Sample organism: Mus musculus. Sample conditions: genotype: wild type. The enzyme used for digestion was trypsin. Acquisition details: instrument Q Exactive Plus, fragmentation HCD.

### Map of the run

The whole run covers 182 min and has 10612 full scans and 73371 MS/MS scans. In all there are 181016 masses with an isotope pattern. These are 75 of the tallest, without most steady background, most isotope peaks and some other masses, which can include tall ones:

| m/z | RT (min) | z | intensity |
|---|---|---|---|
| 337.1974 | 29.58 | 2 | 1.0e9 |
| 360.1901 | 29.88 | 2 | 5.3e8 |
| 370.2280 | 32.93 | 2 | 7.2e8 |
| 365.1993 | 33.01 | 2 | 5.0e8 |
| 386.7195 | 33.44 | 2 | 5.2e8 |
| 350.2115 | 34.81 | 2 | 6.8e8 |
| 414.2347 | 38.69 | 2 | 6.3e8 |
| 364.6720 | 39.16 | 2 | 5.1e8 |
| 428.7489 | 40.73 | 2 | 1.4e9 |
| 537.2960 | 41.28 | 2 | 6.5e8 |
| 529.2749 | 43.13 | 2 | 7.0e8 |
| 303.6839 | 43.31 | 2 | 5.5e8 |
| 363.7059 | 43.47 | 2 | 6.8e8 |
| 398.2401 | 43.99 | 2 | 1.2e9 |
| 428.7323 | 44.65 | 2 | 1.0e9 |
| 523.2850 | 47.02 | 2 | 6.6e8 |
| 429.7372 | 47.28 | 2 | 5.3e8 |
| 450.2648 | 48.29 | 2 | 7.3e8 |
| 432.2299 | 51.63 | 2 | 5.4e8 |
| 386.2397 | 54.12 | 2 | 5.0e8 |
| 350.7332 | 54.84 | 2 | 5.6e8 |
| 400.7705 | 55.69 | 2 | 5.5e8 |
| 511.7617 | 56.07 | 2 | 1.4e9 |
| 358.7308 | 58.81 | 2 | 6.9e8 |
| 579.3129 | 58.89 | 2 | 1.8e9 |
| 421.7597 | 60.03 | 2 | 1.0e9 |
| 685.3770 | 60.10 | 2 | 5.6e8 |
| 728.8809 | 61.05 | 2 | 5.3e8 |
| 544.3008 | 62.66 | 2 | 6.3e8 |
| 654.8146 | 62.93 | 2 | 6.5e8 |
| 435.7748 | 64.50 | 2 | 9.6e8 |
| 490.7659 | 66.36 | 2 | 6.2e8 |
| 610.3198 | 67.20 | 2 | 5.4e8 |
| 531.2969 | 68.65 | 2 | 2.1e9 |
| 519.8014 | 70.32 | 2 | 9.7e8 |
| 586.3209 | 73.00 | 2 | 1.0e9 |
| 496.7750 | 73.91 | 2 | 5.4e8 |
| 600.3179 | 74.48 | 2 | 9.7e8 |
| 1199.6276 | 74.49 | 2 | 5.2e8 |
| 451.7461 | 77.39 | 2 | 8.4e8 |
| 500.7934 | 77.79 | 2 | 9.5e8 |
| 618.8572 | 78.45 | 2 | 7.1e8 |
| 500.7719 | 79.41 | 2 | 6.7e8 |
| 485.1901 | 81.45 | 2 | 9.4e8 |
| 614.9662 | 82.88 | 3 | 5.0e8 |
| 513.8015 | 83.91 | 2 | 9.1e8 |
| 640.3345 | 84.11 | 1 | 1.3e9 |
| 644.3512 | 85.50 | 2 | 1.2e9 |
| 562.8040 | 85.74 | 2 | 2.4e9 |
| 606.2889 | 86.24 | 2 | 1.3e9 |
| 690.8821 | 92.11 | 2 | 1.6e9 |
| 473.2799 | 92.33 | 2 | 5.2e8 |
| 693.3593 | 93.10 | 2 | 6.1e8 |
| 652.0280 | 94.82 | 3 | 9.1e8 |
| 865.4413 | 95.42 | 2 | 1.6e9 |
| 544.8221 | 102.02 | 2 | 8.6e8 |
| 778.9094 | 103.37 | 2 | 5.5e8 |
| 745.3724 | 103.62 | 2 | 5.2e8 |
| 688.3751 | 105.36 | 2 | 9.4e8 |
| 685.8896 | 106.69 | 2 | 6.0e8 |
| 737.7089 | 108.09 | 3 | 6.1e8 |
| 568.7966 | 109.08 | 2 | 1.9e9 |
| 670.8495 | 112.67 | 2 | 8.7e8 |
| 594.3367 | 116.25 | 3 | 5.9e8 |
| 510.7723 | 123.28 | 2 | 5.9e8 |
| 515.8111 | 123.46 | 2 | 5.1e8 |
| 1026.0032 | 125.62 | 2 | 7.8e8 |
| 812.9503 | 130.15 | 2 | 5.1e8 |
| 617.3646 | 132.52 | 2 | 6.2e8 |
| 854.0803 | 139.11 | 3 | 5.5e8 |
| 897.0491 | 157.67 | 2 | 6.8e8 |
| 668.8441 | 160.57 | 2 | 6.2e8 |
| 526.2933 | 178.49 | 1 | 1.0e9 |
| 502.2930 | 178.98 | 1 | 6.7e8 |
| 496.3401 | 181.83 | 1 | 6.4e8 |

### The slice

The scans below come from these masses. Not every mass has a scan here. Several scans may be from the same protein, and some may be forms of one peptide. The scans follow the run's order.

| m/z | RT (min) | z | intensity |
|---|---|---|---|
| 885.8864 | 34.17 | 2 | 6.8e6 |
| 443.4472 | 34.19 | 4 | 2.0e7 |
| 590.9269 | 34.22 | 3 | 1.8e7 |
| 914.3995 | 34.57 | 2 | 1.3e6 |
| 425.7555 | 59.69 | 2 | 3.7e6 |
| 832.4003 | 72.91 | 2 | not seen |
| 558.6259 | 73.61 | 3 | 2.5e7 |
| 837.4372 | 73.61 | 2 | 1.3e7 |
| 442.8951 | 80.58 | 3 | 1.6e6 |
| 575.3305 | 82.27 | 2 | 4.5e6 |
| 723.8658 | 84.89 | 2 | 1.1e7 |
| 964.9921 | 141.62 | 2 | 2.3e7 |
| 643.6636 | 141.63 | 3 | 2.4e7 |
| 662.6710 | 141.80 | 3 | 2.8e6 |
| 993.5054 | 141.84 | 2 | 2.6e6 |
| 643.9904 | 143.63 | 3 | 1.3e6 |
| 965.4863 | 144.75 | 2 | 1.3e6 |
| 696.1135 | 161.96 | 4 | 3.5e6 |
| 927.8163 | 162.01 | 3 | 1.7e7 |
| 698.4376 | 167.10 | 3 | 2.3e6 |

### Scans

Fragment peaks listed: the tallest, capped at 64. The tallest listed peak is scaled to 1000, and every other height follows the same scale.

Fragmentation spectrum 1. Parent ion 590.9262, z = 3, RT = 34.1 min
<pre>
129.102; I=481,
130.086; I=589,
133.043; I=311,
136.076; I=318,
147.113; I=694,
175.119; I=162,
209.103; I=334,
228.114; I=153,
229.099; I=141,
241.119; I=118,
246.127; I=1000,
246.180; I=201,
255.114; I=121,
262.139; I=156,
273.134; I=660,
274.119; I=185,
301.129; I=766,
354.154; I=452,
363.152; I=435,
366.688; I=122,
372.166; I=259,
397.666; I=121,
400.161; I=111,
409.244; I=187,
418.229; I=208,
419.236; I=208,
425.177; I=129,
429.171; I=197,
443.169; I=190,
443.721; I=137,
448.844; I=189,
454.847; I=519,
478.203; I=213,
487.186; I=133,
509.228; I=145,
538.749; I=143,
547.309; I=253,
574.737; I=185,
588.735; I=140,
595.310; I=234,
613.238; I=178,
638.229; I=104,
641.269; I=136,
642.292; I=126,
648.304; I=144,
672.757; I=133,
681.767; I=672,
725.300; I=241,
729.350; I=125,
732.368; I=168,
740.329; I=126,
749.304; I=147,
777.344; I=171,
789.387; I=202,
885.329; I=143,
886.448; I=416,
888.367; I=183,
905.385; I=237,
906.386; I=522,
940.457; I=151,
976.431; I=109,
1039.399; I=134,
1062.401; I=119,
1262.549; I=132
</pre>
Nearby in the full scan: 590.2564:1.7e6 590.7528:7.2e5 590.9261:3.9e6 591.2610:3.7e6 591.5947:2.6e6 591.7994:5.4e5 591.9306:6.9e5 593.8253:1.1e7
Candidate: HYAHTDC[+57.0215]PGHADYVK
Assignment confidence: 0.99
Identified fragments:
* 129.102 = y1-H2O
* 130.086 = y1-NH3
* 133.043 = imm(C(cam))
* 136.076 = imm(Y)
* 147.113 = y1
* 209.103 = internal AH
* 246.180 = y2
* 255.114 = b4++
* 273.134 = a2
* 301.129 = b2
* 354.154 = b3-H2O
* 363.152 = b6++
* 366.688 = y6++
* 372.166 = b3
* 409.244 = y3
* 425.177 = internal AHTD
* 443.169 = b7++
* 443.721 = y8++
* 478.203 = internal PGHAD
* 509.228 = b4
* 588.735 = b10++
* 595.310 = y5
* 641.269 = internal PGHADY
* 672.757 = b12-H2O++
* 681.767 = b12++
* 725.300 = b6
* 732.368 = y6
* 789.387 = y7
* 885.329 = b7
* 886.448 = y8
* 1039.399 = b9
* 1262.549 = y11

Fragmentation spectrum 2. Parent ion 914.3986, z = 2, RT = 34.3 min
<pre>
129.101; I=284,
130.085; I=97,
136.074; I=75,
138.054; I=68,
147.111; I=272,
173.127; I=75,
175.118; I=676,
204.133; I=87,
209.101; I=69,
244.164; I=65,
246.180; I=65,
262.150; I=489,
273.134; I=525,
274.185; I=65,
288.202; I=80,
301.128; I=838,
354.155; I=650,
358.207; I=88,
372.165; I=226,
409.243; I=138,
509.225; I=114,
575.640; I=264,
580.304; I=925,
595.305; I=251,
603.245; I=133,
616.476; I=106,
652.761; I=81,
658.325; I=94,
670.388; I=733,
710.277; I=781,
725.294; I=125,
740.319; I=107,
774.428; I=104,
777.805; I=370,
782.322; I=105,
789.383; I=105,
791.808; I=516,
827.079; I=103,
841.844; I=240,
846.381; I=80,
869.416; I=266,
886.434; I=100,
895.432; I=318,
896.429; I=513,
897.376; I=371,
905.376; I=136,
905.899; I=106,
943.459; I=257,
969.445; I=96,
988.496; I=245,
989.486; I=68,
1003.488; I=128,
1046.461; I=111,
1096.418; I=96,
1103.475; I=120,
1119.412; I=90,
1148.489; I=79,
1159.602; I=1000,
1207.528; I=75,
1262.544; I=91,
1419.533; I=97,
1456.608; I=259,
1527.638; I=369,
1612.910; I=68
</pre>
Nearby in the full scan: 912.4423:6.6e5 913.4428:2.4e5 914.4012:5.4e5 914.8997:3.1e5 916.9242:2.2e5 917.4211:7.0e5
Candidate: HYAH[+57.0215]TDC[+57.0215]PGHADYVK
Assignment confidence: 0.35
Competing matches: HYAHTDC[+57.0215]PGH[+57.0215]ADYVK - 0.30
Identified fragments, assuming the first:
* 129.101 = y1-H2O
* 130.085 = y1-NH3
* 136.074 = imm(Y)
* 147.111 = y1
* 209.101 = internal HA
* 246.180 = y2
* 273.134 = a2
* 301.128 = b2
* 354.155 = b3-H2O
* 372.165 = b3
* 409.243 = y3
* 595.305 = y5
* 652.761 = b11++
* 710.277 = b12++
* 782.322 = b6
* 789.383 = y7
* 791.808 = b13++
* 869.416 = y8-NH3
* 886.434 = y8
* 905.376 = precursor-H2O++
* 1046.461 = y9
* 1096.418 = b9
* 1262.544 = y11
* 1419.533 = b12
* 1456.608 = y12
* 1527.638 = y13

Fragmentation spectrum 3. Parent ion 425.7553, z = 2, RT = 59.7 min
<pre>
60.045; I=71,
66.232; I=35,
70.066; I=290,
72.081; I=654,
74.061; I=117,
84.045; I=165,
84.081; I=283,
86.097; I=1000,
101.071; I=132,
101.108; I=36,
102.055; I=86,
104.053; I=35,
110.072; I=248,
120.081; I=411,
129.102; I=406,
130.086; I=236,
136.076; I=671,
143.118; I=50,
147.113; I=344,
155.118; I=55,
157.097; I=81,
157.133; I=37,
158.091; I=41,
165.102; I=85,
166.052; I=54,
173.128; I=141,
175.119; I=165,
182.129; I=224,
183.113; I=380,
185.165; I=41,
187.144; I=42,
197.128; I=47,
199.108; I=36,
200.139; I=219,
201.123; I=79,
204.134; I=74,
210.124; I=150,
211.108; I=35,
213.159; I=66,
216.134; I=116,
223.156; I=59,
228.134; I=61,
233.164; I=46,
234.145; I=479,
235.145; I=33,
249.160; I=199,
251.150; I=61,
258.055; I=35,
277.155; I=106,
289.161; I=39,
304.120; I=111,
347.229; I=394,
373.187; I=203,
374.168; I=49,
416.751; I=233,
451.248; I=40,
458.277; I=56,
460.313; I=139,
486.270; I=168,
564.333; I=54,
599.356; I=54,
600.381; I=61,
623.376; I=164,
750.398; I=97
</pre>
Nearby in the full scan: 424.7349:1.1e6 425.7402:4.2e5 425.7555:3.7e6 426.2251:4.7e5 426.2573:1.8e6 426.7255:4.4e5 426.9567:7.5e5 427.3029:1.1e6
Candidate: QVYILSK
Assignment confidence: 0.99
Identified fragments:
* 60.045 = imm(S)
* 72.081 = imm(V)
* 84.045 = imm(Q-NH3)
* 84.081 = imm(K-NH3)
* 86.097 = imm(L/I)
* 101.071 = a1
* 101.108 = imm(K)
* 129.102 = y1-H2O
* 130.086 = y1-NH3
* 136.076 = imm(Y)
* 147.113 = y1
* 173.128 = internal LS-CO
* 183.113 = internal LS-H2O
* 200.139 = a2
* 201.123 = internal LS
* 210.124 = b2-H2O
* 211.108 = b2-NH3
* 216.134 = y2-H2O
* 228.134 = b2
* 234.145 = y2
* 249.160 = internal YI-CO
* 277.155 = internal YI
* 347.229 = y3
* 373.187 = b3-H2O
* 374.168 = b3-NH3
* 416.751 = precursor-H2O++
* 460.313 = y4
* 486.270 = b4-H2O
* 599.356 = b5-H2O
* 623.376 = y5

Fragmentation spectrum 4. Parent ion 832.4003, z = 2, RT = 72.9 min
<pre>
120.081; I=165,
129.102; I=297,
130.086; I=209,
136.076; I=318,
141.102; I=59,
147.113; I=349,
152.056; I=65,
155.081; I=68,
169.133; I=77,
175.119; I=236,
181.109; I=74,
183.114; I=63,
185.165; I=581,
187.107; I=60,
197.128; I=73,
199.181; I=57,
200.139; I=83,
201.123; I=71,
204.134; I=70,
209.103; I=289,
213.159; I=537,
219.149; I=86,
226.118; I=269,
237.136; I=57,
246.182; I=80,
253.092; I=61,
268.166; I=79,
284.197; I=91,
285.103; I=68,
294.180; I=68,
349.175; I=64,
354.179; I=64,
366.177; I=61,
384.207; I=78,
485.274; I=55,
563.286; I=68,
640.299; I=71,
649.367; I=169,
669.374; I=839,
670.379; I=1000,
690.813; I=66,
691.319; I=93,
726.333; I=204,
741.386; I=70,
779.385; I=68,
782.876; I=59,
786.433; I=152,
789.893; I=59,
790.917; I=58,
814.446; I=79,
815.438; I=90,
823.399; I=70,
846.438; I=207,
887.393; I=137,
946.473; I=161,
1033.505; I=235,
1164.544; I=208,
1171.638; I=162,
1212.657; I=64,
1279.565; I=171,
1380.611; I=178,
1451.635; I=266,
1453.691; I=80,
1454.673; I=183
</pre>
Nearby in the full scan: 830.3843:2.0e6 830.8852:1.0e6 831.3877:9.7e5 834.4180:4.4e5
Candidate: VLATDMSC[+57.0215]HFQQVK
Assignment confidence: 0.99
Identified fragments:
* 120.081 = imm(F)
* 129.102 = y1-H2O
* 130.086 = y1-NH3
* 147.113 = y1
* 185.165 = a2
* 213.159 = b2
* 246.182 = y2
* 284.197 = b3
* 485.274 = y4-NH3
* 649.367 = y5
* 690.813 = y11++
* 691.319 = y11++ 13C
* 726.333 = y12++
* 782.876 = y13++
* 786.433 = y6
* 823.399 = precursor-H2O++
* 946.473 = y7
* 1033.505 = y8
* 1164.544 = y9
* 1279.565 = y10
* 1380.611 = y11
* 1451.635 = y12

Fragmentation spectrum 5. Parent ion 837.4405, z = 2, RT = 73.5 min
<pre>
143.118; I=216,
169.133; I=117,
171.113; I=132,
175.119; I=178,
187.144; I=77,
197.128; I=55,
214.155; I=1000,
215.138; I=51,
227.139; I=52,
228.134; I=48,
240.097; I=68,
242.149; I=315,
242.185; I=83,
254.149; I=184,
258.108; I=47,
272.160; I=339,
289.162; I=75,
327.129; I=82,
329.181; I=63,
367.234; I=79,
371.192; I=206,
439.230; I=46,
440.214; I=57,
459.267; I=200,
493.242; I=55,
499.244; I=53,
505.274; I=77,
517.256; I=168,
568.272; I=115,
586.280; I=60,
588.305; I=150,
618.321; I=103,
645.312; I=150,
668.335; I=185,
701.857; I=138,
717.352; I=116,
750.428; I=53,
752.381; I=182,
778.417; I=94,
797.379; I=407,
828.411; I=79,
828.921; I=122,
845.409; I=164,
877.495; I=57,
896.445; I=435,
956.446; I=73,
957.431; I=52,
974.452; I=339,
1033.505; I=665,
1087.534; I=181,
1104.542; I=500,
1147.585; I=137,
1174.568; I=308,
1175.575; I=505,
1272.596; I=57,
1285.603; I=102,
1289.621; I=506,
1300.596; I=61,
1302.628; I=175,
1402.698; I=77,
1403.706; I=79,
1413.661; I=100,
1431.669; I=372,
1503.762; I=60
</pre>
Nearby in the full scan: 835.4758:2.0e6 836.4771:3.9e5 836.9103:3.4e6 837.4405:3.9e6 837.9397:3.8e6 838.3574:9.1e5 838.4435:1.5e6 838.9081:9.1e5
Candidate: GITINAAHVEYSTAAR
Assignment confidence: 0.90
Identified fragments:
* 143.118 = a2
* 171.113 = b2
* 175.119 = y1
* 187.144 = internal IT-CO
* 197.128 = internal IT-H2O
* 215.138 = internal IT
* 228.134 = internal IN
* 254.149 = b3-H2O
* 272.160 = b3
* 329.181 = internal TIN
* 367.234 = b4-H2O
* 440.214 = y8-NH3++
* 505.274 = y5
* 517.256 = y9++
* 645.312 = y12++
* 668.335 = y6
* 701.857 = y13++
* 750.428 = a8
* 752.381 = y14++
* 778.417 = b8
* 797.379 = y7
* 828.921 = precursor-NH3++
* 877.495 = b9
* 896.445 = y8
* 1033.505 = y9
* 1104.542 = y10
* 1175.575 = y11
* 1272.596 = y12-NH3
* 1289.621 = y12
* 1402.698 = y13
* 1403.706 = y13 13C
* 1503.762 = y14

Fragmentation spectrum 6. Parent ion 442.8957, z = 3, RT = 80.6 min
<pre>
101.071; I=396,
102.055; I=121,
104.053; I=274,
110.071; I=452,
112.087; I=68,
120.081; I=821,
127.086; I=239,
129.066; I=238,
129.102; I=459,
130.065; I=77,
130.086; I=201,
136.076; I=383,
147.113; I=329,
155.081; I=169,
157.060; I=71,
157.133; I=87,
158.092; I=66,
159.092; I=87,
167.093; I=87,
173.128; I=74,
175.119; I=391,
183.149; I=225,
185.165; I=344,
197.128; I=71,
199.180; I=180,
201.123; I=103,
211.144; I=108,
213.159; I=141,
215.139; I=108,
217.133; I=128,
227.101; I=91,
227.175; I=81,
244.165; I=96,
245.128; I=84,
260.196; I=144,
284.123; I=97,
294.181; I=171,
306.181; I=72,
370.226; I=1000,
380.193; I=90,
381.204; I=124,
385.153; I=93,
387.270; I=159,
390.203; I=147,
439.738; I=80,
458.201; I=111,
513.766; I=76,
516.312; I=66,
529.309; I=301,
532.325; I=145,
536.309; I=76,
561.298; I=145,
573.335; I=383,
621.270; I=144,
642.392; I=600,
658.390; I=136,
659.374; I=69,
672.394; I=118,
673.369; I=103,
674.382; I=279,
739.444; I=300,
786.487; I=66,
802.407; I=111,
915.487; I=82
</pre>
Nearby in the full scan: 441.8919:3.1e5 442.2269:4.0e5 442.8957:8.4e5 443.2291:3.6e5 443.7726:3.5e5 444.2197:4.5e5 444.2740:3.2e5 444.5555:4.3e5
Candidate: GAGPEIEHLEFK
Assignment confidence: 0.99
Identified fragments:
* 101.071 = a2
* 102.055 = imm(E)
* 110.071 = imm(H)
* 120.081 = imm(F)
* 129.066 = b2
* 129.102 = y1-H2O
* 130.086 = y1-NH3
* 147.113 = y1
* 158.092 = a3
* 284.123 = internal GPE
* 294.181 = y2
* 380.193 = internal IEH
* 381.204 = y9+++
* 390.203 = internal LEF
* 513.766 = y8-H2O++
* 536.309 = y4
* 673.369 = y5
* 802.407 = y6
* 915.487 = y7

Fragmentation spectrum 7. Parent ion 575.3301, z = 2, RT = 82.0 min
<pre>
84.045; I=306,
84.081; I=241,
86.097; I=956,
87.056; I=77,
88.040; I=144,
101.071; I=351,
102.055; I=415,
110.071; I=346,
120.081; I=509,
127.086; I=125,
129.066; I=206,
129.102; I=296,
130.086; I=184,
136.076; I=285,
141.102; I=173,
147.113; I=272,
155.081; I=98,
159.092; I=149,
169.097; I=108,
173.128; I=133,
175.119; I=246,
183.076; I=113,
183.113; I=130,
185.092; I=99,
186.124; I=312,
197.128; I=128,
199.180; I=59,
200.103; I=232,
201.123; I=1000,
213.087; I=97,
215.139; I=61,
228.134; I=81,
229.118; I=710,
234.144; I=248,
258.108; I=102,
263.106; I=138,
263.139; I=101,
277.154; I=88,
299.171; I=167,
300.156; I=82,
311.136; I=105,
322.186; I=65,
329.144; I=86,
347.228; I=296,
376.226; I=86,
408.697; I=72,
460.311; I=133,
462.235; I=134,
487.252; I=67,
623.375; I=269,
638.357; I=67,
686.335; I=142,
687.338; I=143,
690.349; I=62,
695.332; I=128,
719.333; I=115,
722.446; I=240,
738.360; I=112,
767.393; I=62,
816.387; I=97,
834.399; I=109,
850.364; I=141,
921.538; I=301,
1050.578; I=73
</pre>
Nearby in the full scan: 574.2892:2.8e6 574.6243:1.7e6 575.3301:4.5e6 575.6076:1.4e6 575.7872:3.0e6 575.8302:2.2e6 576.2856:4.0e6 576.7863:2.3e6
Against scan 3, this peptide measures about 299.15 Da heavier. Shared peaks include that scan's y1, y2, y3, y4 and y5.
Candidate: VEAQVYILSK
Assignment confidence: 0.99
Identified fragments:
* 84.045 = imm(E-H2O)
* 84.081 = imm(K-NH3)
* 86.097 = imm(L/I)
* 101.071 = imm(Q)
* 102.055 = imm(E)
* 129.102 = y1-H2O
* 130.086 = y1-NH3
* 136.076 = imm(Y)
* 147.113 = y1
* 200.103 = internal AQ
* 201.123 = a2
* 228.134 = internal QV
* 229.118 = b2
* 234.144 = y2
* 263.139 = internal VY
* 277.154 = internal YI
* 299.171 = internal AQV
* 300.156 = b3
* 311.136 = internal EAQ-H2O
* 329.144 = internal EAQ
* 347.228 = y3
* 460.311 = y4
* 462.235 = internal AQVY
* 623.375 = y5
* 690.349 = b6
* 722.446 = y6
* 921.538 = y8
* 1050.578 = y9

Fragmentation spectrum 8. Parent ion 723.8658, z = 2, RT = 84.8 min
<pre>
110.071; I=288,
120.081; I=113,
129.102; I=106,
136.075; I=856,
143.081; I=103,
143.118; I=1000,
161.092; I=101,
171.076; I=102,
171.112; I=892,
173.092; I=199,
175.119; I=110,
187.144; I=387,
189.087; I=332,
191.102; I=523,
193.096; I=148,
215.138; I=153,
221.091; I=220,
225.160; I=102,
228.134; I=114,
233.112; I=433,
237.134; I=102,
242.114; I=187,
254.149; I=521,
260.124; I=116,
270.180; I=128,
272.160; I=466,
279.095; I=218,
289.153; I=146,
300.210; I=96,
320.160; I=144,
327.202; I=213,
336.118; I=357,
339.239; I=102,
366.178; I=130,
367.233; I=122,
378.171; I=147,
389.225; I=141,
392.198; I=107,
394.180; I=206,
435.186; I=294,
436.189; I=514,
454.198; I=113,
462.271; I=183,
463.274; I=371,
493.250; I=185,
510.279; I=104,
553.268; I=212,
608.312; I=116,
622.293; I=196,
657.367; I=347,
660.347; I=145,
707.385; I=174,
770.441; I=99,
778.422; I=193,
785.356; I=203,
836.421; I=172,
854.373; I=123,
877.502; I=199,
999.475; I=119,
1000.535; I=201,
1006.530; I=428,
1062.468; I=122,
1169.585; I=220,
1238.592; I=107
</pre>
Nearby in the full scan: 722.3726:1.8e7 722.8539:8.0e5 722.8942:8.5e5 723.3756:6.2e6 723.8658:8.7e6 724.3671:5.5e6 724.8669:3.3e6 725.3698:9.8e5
Compared with scan 5, this peptide measures about 227.15 Da lighter. Shared peaks include that scan's b2, b3 and b8. Moved by the same mass: that scan's y12 to 1062.468 (y10 here).
Candidate: GITINAAHVEYSTA
Assignment confidence: 0.98
Identified fragments:
* 110.071 = imm(H)
* 136.075 = imm(Y)
* 143.081 = internal AA
* 143.118 = a2
* 161.092 = internal ST-CO
* 171.076 = internal ST-H2O
* 171.112 = b2
* 173.092 = y2-H2O
* 187.144 = internal IT-CO
* 189.087 = internal ST
* 191.102 = y2
* 215.138 = internal IT
* 228.134 = internal IN
* 237.134 = internal HV
* 254.149 = b3-H2O
* 260.124 = y3-H2O
* 272.160 = b3
* 366.178 = internal HVE
* 367.233 = b4-H2O
* 394.180 = internal NAAH
* 778.422 = b8
* 1006.530 = b10
* 1062.468 = y10
* 1169.585 = b11

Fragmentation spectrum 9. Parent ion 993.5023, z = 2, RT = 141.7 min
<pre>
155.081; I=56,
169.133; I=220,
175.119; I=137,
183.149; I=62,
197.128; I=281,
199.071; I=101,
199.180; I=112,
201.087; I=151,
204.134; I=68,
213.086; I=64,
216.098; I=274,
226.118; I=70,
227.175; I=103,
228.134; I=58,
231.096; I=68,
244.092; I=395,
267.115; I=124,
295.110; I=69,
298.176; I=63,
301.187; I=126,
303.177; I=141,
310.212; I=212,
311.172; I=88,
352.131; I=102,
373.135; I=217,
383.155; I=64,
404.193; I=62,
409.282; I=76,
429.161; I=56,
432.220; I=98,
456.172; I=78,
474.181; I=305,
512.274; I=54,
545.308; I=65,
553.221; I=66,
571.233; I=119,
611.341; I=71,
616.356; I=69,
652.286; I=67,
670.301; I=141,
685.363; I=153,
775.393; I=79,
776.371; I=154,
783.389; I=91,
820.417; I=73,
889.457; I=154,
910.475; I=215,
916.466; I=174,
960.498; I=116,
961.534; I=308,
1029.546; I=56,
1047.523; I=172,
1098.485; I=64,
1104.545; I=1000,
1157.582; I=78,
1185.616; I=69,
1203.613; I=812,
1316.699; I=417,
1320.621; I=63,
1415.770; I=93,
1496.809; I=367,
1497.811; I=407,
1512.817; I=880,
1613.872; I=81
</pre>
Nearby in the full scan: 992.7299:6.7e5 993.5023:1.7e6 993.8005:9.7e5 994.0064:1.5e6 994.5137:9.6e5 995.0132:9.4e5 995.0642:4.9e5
Candidate: [+57.0215]-GEETPVIVGSALC[+57.0215]ALEQR
Assignment confidence: 0.70
Identified fragments:
* 169.133 = internal PV-CO
* 175.119 = y1
* 197.128 = internal PV
* 213.086 = internal ET-H2O
* 216.098 = a2
* 231.096 = internal ET
* 244.092 = b2
* 298.176 = internal TPV
* 303.177 = y2
* 310.212 = internal PVI
* 373.135 = b3
* 409.282 = internal PVIV
* 432.220 = y3
* 456.172 = b4-H2O
* 474.181 = b4
* 545.308 = y4
* 553.221 = b5-H2O
* 571.233 = b5
* 652.286 = b6-H2O
* 670.301 = b6
* 776.371 = y6
* 783.389 = b7
* 889.457 = y7
* 960.498 = y8
* 1047.523 = y9
* 1104.545 = y10
* 1203.613 = y11
* 1316.699 = y12
* 1415.770 = y13
* 1512.817 = y14
* 1613.872 = y15

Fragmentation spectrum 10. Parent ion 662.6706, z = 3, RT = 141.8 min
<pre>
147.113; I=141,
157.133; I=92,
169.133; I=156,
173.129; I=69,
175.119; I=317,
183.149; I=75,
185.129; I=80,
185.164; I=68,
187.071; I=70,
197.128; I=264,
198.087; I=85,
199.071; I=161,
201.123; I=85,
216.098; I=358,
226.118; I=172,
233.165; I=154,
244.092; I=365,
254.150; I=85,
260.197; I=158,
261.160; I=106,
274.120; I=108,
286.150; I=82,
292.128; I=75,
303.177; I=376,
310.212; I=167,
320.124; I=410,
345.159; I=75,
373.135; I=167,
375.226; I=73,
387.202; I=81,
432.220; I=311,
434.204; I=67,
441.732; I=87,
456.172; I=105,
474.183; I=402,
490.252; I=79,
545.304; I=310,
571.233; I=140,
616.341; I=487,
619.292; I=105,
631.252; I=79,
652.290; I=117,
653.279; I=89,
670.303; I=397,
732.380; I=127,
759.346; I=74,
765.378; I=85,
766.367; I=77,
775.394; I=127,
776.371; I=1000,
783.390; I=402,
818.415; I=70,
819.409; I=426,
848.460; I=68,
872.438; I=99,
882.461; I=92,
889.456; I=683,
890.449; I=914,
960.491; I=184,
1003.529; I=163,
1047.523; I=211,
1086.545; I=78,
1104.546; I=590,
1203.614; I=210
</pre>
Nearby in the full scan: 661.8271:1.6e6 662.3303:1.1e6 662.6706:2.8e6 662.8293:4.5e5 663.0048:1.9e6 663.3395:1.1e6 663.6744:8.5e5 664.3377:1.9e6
Candidate: [+57.0215]-GEETPVIVGSALC[+57.0215]ALEQR
Assignment confidence: 0.60
Competing matches: GE[+57.0215]ETPVIVGSALC[+57.0215]ALEQR - 0.05
Identified fragments, assuming the first:
* 157.133 = internal AL-CO
* 169.133 = internal PV-CO
* 175.119 = y1
* 185.129 = internal AL
* 197.128 = internal PV
* 216.098 = a2
* 244.092 = b2
* 274.120 = internal LC[+57.0215]
* 286.150 = y2-NH3
* 303.177 = y2
* 310.212 = internal PVI
* 345.159 = internal ALC[+57.0215]
* 373.135 = b3
* 432.220 = y3
* 456.172 = b4-H2O
* 474.183 = b4
* 545.304 = y4
* 571.233 = b5
* 616.341 = y5
* 652.290 = b6-H2O
* 670.303 = b6
* 759.346 = y6-NH3
* 765.378 = b7-H2O
* 776.371 = y6
* 783.390 = b7
* 882.461 = b8
* 889.456 = y7
* 960.491 = y8
* 1047.523 = y9
* 1086.545 = y10-H2O
* 1104.546 = y10
* 1203.614 = y11

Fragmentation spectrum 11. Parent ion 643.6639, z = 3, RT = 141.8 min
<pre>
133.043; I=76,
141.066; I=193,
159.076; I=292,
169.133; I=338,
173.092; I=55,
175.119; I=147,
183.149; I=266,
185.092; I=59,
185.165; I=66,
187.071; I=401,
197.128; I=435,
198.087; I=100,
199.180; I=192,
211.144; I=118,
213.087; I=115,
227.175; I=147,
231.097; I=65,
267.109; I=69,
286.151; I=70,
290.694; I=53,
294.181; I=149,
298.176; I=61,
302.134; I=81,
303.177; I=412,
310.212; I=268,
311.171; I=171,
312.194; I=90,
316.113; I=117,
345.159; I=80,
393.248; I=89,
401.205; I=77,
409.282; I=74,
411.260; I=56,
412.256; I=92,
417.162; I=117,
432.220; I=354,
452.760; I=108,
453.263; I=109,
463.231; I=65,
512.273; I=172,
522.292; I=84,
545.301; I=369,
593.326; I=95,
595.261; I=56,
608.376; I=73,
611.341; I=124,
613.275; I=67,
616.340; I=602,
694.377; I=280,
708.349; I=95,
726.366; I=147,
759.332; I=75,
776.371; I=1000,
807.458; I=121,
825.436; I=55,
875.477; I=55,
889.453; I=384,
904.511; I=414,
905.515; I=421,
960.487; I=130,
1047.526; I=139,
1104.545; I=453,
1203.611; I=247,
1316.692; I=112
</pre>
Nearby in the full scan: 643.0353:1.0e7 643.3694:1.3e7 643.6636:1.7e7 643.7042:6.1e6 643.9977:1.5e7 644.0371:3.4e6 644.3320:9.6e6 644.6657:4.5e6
Candidate: GEETPVIVGSALC[+57.0215]ALEQR
Assignment confidence: 0.99
Identified fragments:
* 133.043 = imm(C(cam))
* 159.076 = a2
* 169.133 = internal PV-CO
* 175.119 = y1
* 187.071 = b2
* 197.128 = internal PV
* 213.087 = internal ET-H2O
* 231.097 = internal ET
* 286.151 = y2-NH3
* 298.176 = internal TPV
* 303.177 = y2
* 310.212 = internal PVI
* 316.113 = b3
* 345.159 = internal ALC[+57.0215]
* 409.282 = internal PVIV
* 411.260 = internal TPVI
* 417.162 = b4
* 432.220 = y3
* 545.301 = y4
* 616.340 = y5
* 708.349 = b7-H2O
* 726.366 = b7
* 776.371 = y6
* 825.436 = b8
* 889.453 = y7
* 960.487 = y8
* 1047.526 = y9
* 1104.545 = y10
* 1203.611 = y11
* 1316.692 = y12

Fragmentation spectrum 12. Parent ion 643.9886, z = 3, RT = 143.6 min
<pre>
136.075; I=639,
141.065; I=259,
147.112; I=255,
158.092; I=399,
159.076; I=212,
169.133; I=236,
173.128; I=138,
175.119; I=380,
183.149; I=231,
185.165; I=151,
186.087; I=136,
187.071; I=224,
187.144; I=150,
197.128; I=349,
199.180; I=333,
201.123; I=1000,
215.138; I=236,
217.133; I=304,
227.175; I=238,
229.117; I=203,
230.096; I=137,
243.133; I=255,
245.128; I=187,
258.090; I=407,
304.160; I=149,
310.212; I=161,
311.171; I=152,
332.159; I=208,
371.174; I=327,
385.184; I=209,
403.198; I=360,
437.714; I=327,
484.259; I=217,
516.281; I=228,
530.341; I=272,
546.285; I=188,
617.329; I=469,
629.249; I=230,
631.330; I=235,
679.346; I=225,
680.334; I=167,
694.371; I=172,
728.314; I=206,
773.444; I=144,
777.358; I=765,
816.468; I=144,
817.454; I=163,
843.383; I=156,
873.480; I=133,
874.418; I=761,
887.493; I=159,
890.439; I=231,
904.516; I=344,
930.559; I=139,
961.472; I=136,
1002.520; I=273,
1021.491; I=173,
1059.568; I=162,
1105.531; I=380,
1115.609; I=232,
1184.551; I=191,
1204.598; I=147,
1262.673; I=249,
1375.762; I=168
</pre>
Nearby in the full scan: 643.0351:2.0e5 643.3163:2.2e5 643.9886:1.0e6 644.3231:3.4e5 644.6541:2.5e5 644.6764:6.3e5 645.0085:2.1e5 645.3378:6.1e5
Relative to scan 11, the neutral mass is about 0.97 Da heavier. Recurring here: scan 11's b2 and y1. Moved by the same mass: that scan's y2 to 304.160, y4 to 546.285, y5 to 617.329, y6 to 777.358, y7 to 890.439.
Candidate: GEETPVIVGSALC[+57.0215]ALEQ[+0.9840]R
Assignment confidence: 0.99
Identified fragments:
* 158.092 = y1-NH3
* 159.076 = a2
* 175.119 = y1
* 187.071 = b2
* 304.160 = y2
* 310.212 = internal PVI
* 546.285 = y4
* 617.329 = y5
* 777.358 = y6
* 890.439 = y7
* 961.472 = y8
* 1105.531 = y10
* 1204.598 = y11

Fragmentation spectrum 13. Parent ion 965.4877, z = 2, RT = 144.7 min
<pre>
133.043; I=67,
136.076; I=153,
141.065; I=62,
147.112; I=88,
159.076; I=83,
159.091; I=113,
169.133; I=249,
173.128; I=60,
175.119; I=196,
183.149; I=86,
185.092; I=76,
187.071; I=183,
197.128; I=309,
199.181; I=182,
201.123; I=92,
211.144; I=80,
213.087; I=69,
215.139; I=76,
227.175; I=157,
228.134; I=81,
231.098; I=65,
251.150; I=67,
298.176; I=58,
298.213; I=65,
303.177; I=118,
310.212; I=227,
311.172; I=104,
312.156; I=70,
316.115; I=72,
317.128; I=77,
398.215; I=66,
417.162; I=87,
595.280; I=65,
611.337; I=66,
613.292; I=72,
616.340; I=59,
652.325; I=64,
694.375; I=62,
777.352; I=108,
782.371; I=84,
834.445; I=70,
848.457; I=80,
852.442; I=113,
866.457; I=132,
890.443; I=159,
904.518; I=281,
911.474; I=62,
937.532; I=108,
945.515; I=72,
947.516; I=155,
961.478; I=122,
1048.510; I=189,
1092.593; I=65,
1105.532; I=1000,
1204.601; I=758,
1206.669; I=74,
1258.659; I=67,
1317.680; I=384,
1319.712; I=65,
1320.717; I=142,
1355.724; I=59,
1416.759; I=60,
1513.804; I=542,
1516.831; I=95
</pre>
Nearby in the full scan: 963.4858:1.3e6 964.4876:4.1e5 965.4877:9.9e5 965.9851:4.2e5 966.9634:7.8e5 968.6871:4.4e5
Same neutral mass as scan 12, in a different charge state. Shared peaks include scan 12's b2, y1, y6, y7, y8, y10 and y11.
Candidate: GEETPVIVGSALC[+57.0215]ALEQ[+0.9840]R
Assignment confidence: 0.55
Identified fragments:
* 133.043 = imm(C(cam))
* 159.076 = a2
* 169.133 = internal PV-CO
* 175.119 = y1
* 187.071 = b2
* 197.128 = internal PV
* 213.087 = internal ET-H2O
* 231.098 = internal ET
* 298.176 = internal TPV
* 310.212 = internal PVI
* 316.115 = b3
* 417.162 = b4
* 777.352 = y6
* 890.443 = y7
* 961.478 = y8
* 1048.510 = y9
* 1105.532 = y10
* 1204.601 = y11
* 1317.680 = y12
* 1416.759 = y13
* 1513.804 = y14

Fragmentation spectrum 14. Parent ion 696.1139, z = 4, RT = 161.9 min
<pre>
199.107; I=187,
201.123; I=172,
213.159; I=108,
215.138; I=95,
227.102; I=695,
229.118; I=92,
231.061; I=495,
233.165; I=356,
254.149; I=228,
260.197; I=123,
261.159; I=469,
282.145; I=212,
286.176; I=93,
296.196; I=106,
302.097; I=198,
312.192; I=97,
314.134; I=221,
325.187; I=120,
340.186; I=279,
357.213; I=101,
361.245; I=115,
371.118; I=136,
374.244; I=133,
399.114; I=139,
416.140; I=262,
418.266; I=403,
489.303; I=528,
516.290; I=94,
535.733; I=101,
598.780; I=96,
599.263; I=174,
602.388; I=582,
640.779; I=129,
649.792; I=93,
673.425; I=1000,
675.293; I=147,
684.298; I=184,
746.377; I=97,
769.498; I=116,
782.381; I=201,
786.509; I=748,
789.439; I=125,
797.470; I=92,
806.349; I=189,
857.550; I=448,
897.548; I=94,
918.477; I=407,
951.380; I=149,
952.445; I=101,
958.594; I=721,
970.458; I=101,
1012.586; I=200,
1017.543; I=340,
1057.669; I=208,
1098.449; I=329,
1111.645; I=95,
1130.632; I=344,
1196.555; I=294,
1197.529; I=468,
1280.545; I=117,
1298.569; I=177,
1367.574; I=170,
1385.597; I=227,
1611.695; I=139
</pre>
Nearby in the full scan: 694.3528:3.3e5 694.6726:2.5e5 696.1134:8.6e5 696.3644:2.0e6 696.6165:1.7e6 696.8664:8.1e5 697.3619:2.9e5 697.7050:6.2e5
Candidate: NDANPETHAFVTSPEIVTALAIAGTLK as its M+1 isotope
Assignment confidence: 0.90
Identified fragments:
* 201.123 = y4-NH3++
* 260.197 = y2
* 286.176 = internal TAL
* 314.134 = internal SPE
* 340.186 = internal PEI
* 357.213 = internal TALA
* 361.245 = y3
* 418.266 = y4
* 489.303 = y5
* 602.388 = y6
* 640.779 = b12-NH3++
* 673.425 = y7
* 684.298 = b13-NH3++
* 786.509 = y8
* 789.439 = y23+++
* 857.550 = y9
* 958.594 = y10
* 1057.669 = y11
* 1280.545 = b12-NH3

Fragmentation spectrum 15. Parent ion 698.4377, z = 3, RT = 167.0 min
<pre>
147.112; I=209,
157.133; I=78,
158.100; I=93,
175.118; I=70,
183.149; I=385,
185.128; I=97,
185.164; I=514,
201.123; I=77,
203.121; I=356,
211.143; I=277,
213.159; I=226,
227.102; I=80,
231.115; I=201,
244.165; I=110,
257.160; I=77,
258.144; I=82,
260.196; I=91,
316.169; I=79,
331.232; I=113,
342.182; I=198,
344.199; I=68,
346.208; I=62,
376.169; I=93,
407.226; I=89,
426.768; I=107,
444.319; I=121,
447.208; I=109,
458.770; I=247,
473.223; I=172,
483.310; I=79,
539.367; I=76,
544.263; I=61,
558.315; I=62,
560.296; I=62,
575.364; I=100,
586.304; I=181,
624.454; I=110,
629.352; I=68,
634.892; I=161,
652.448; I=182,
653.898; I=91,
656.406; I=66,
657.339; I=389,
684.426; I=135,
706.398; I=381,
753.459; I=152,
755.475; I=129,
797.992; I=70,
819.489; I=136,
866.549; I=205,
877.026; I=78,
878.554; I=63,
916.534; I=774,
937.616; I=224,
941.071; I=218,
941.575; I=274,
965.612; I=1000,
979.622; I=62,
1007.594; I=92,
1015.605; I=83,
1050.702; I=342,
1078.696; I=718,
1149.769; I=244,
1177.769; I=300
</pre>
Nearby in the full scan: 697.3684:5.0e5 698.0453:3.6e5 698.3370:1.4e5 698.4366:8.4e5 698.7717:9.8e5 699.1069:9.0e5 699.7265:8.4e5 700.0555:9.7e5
Candidate: VLSSIRVPIIVPIMMLAIK
Assignment confidence: 0.99
Identified fragments:
* 147.112 = y1
* 157.133 = internal LA-CO
* 183.149 = internal PI-CO
* 185.128 = internal LA
* 185.164 = a2
* 201.123 = internal LS
* 211.143 = internal PI
* 213.159 = b2
* 260.196 = y2
* 316.169 = internal MLA
* 331.232 = y3
* 342.182 = internal PIM
* 376.169 = internal IMM
* 426.768 = b8++
* 444.319 = y4
* 447.208 = internal MMLA
* 458.770 = y8++
* 473.223 = internal PIMM
* 483.310 = b9++
* 575.364 = y5
* 586.304 = internal PIMML
* 656.406 = b6
* 706.398 = y6
* 755.475 = b7
* 819.489 = y7
* 916.534 = y8
* 937.616 = a9
* 941.071 = y17++
* 941.575 = y17++ 13C
* 965.612 = b9
* 1015.605 = y9
* 1050.702 = a10
* 1078.696 = b10
* 1149.769 = a11
* 1177.769 = b11

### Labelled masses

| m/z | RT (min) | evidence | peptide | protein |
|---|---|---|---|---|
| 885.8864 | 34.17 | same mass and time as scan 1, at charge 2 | HYAHTDC[+57.0215]PGHADYVK | Tufm |
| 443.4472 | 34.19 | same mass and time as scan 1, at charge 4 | HYAHTDC[+57.0215]PGHADYVK | Tufm |
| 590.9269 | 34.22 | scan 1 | HYAHTDC[+57.0215]PGHADYVK | Tufm |
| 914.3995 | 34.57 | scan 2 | HYAH[+57.0215]TDC[+57.0215]PGHADYVK (only a guess) | Tufm, if the peptide is right |
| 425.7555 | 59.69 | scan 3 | QVYILSK | Tufm |
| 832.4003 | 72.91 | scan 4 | VLATDMSC[+57.0215]HFQQVK | Pde1b |
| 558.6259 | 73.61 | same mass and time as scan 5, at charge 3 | GITINAAHVEYSTAAR | Tufm |
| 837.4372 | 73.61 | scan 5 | GITINAAHVEYSTAAR | Tufm |
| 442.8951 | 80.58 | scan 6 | GAGPEIEHLEFK | Rasgrf1 |
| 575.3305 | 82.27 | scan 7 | VEAQVYILSK | Tufm |
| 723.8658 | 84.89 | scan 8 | GITINAAHVEYSTA | Tufm |
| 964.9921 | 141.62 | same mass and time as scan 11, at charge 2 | GEETPVIVGSALC[+57.0215]ALEQR | Tufm |
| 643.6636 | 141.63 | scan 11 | GEETPVIVGSALC[+57.0215]ALEQR | Tufm |
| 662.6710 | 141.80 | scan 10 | [+57.0215]-GEETPVIVGSALC[+57.0215]ALEQR (uncertain) | Tufm, if the peptide is right |
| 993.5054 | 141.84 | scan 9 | [+57.0215]-GEETPVIVGSALC[+57.0215]ALEQR (uncertain) | Tufm, if the peptide is right |
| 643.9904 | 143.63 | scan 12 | GEETPVIVGSALC[+57.0215]ALEQ[+0.9840]R | Tufm |
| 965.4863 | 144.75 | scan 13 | GEETPVIVGSALC[+57.0215]ALEQ[+0.9840]R (uncertain) | Tufm, if the peptide is right |
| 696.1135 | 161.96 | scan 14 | NDANPETHAFVTSPEIVTALAIAGTLK as its M+1 isotope | Aco2 |
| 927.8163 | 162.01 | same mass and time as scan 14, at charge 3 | NDANPETHAFVTSPEIVTALAIAGTLK as its M+1 isotope | Aco2 |
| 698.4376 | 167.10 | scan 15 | VLSSIRVPIIVPIMMLAIK | Ap3b2 |

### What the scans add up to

- Scans 1, 3, 5, 7, 8, 11 and 12: 6 peptides of Elongation factor Tu, mitochondrial (Tufm, Q8BFR5). These scans cover residues 105-135, 210-227 and 352-361 of its 452 residues. Scans 2, 9, 10 and 13 may belong here too.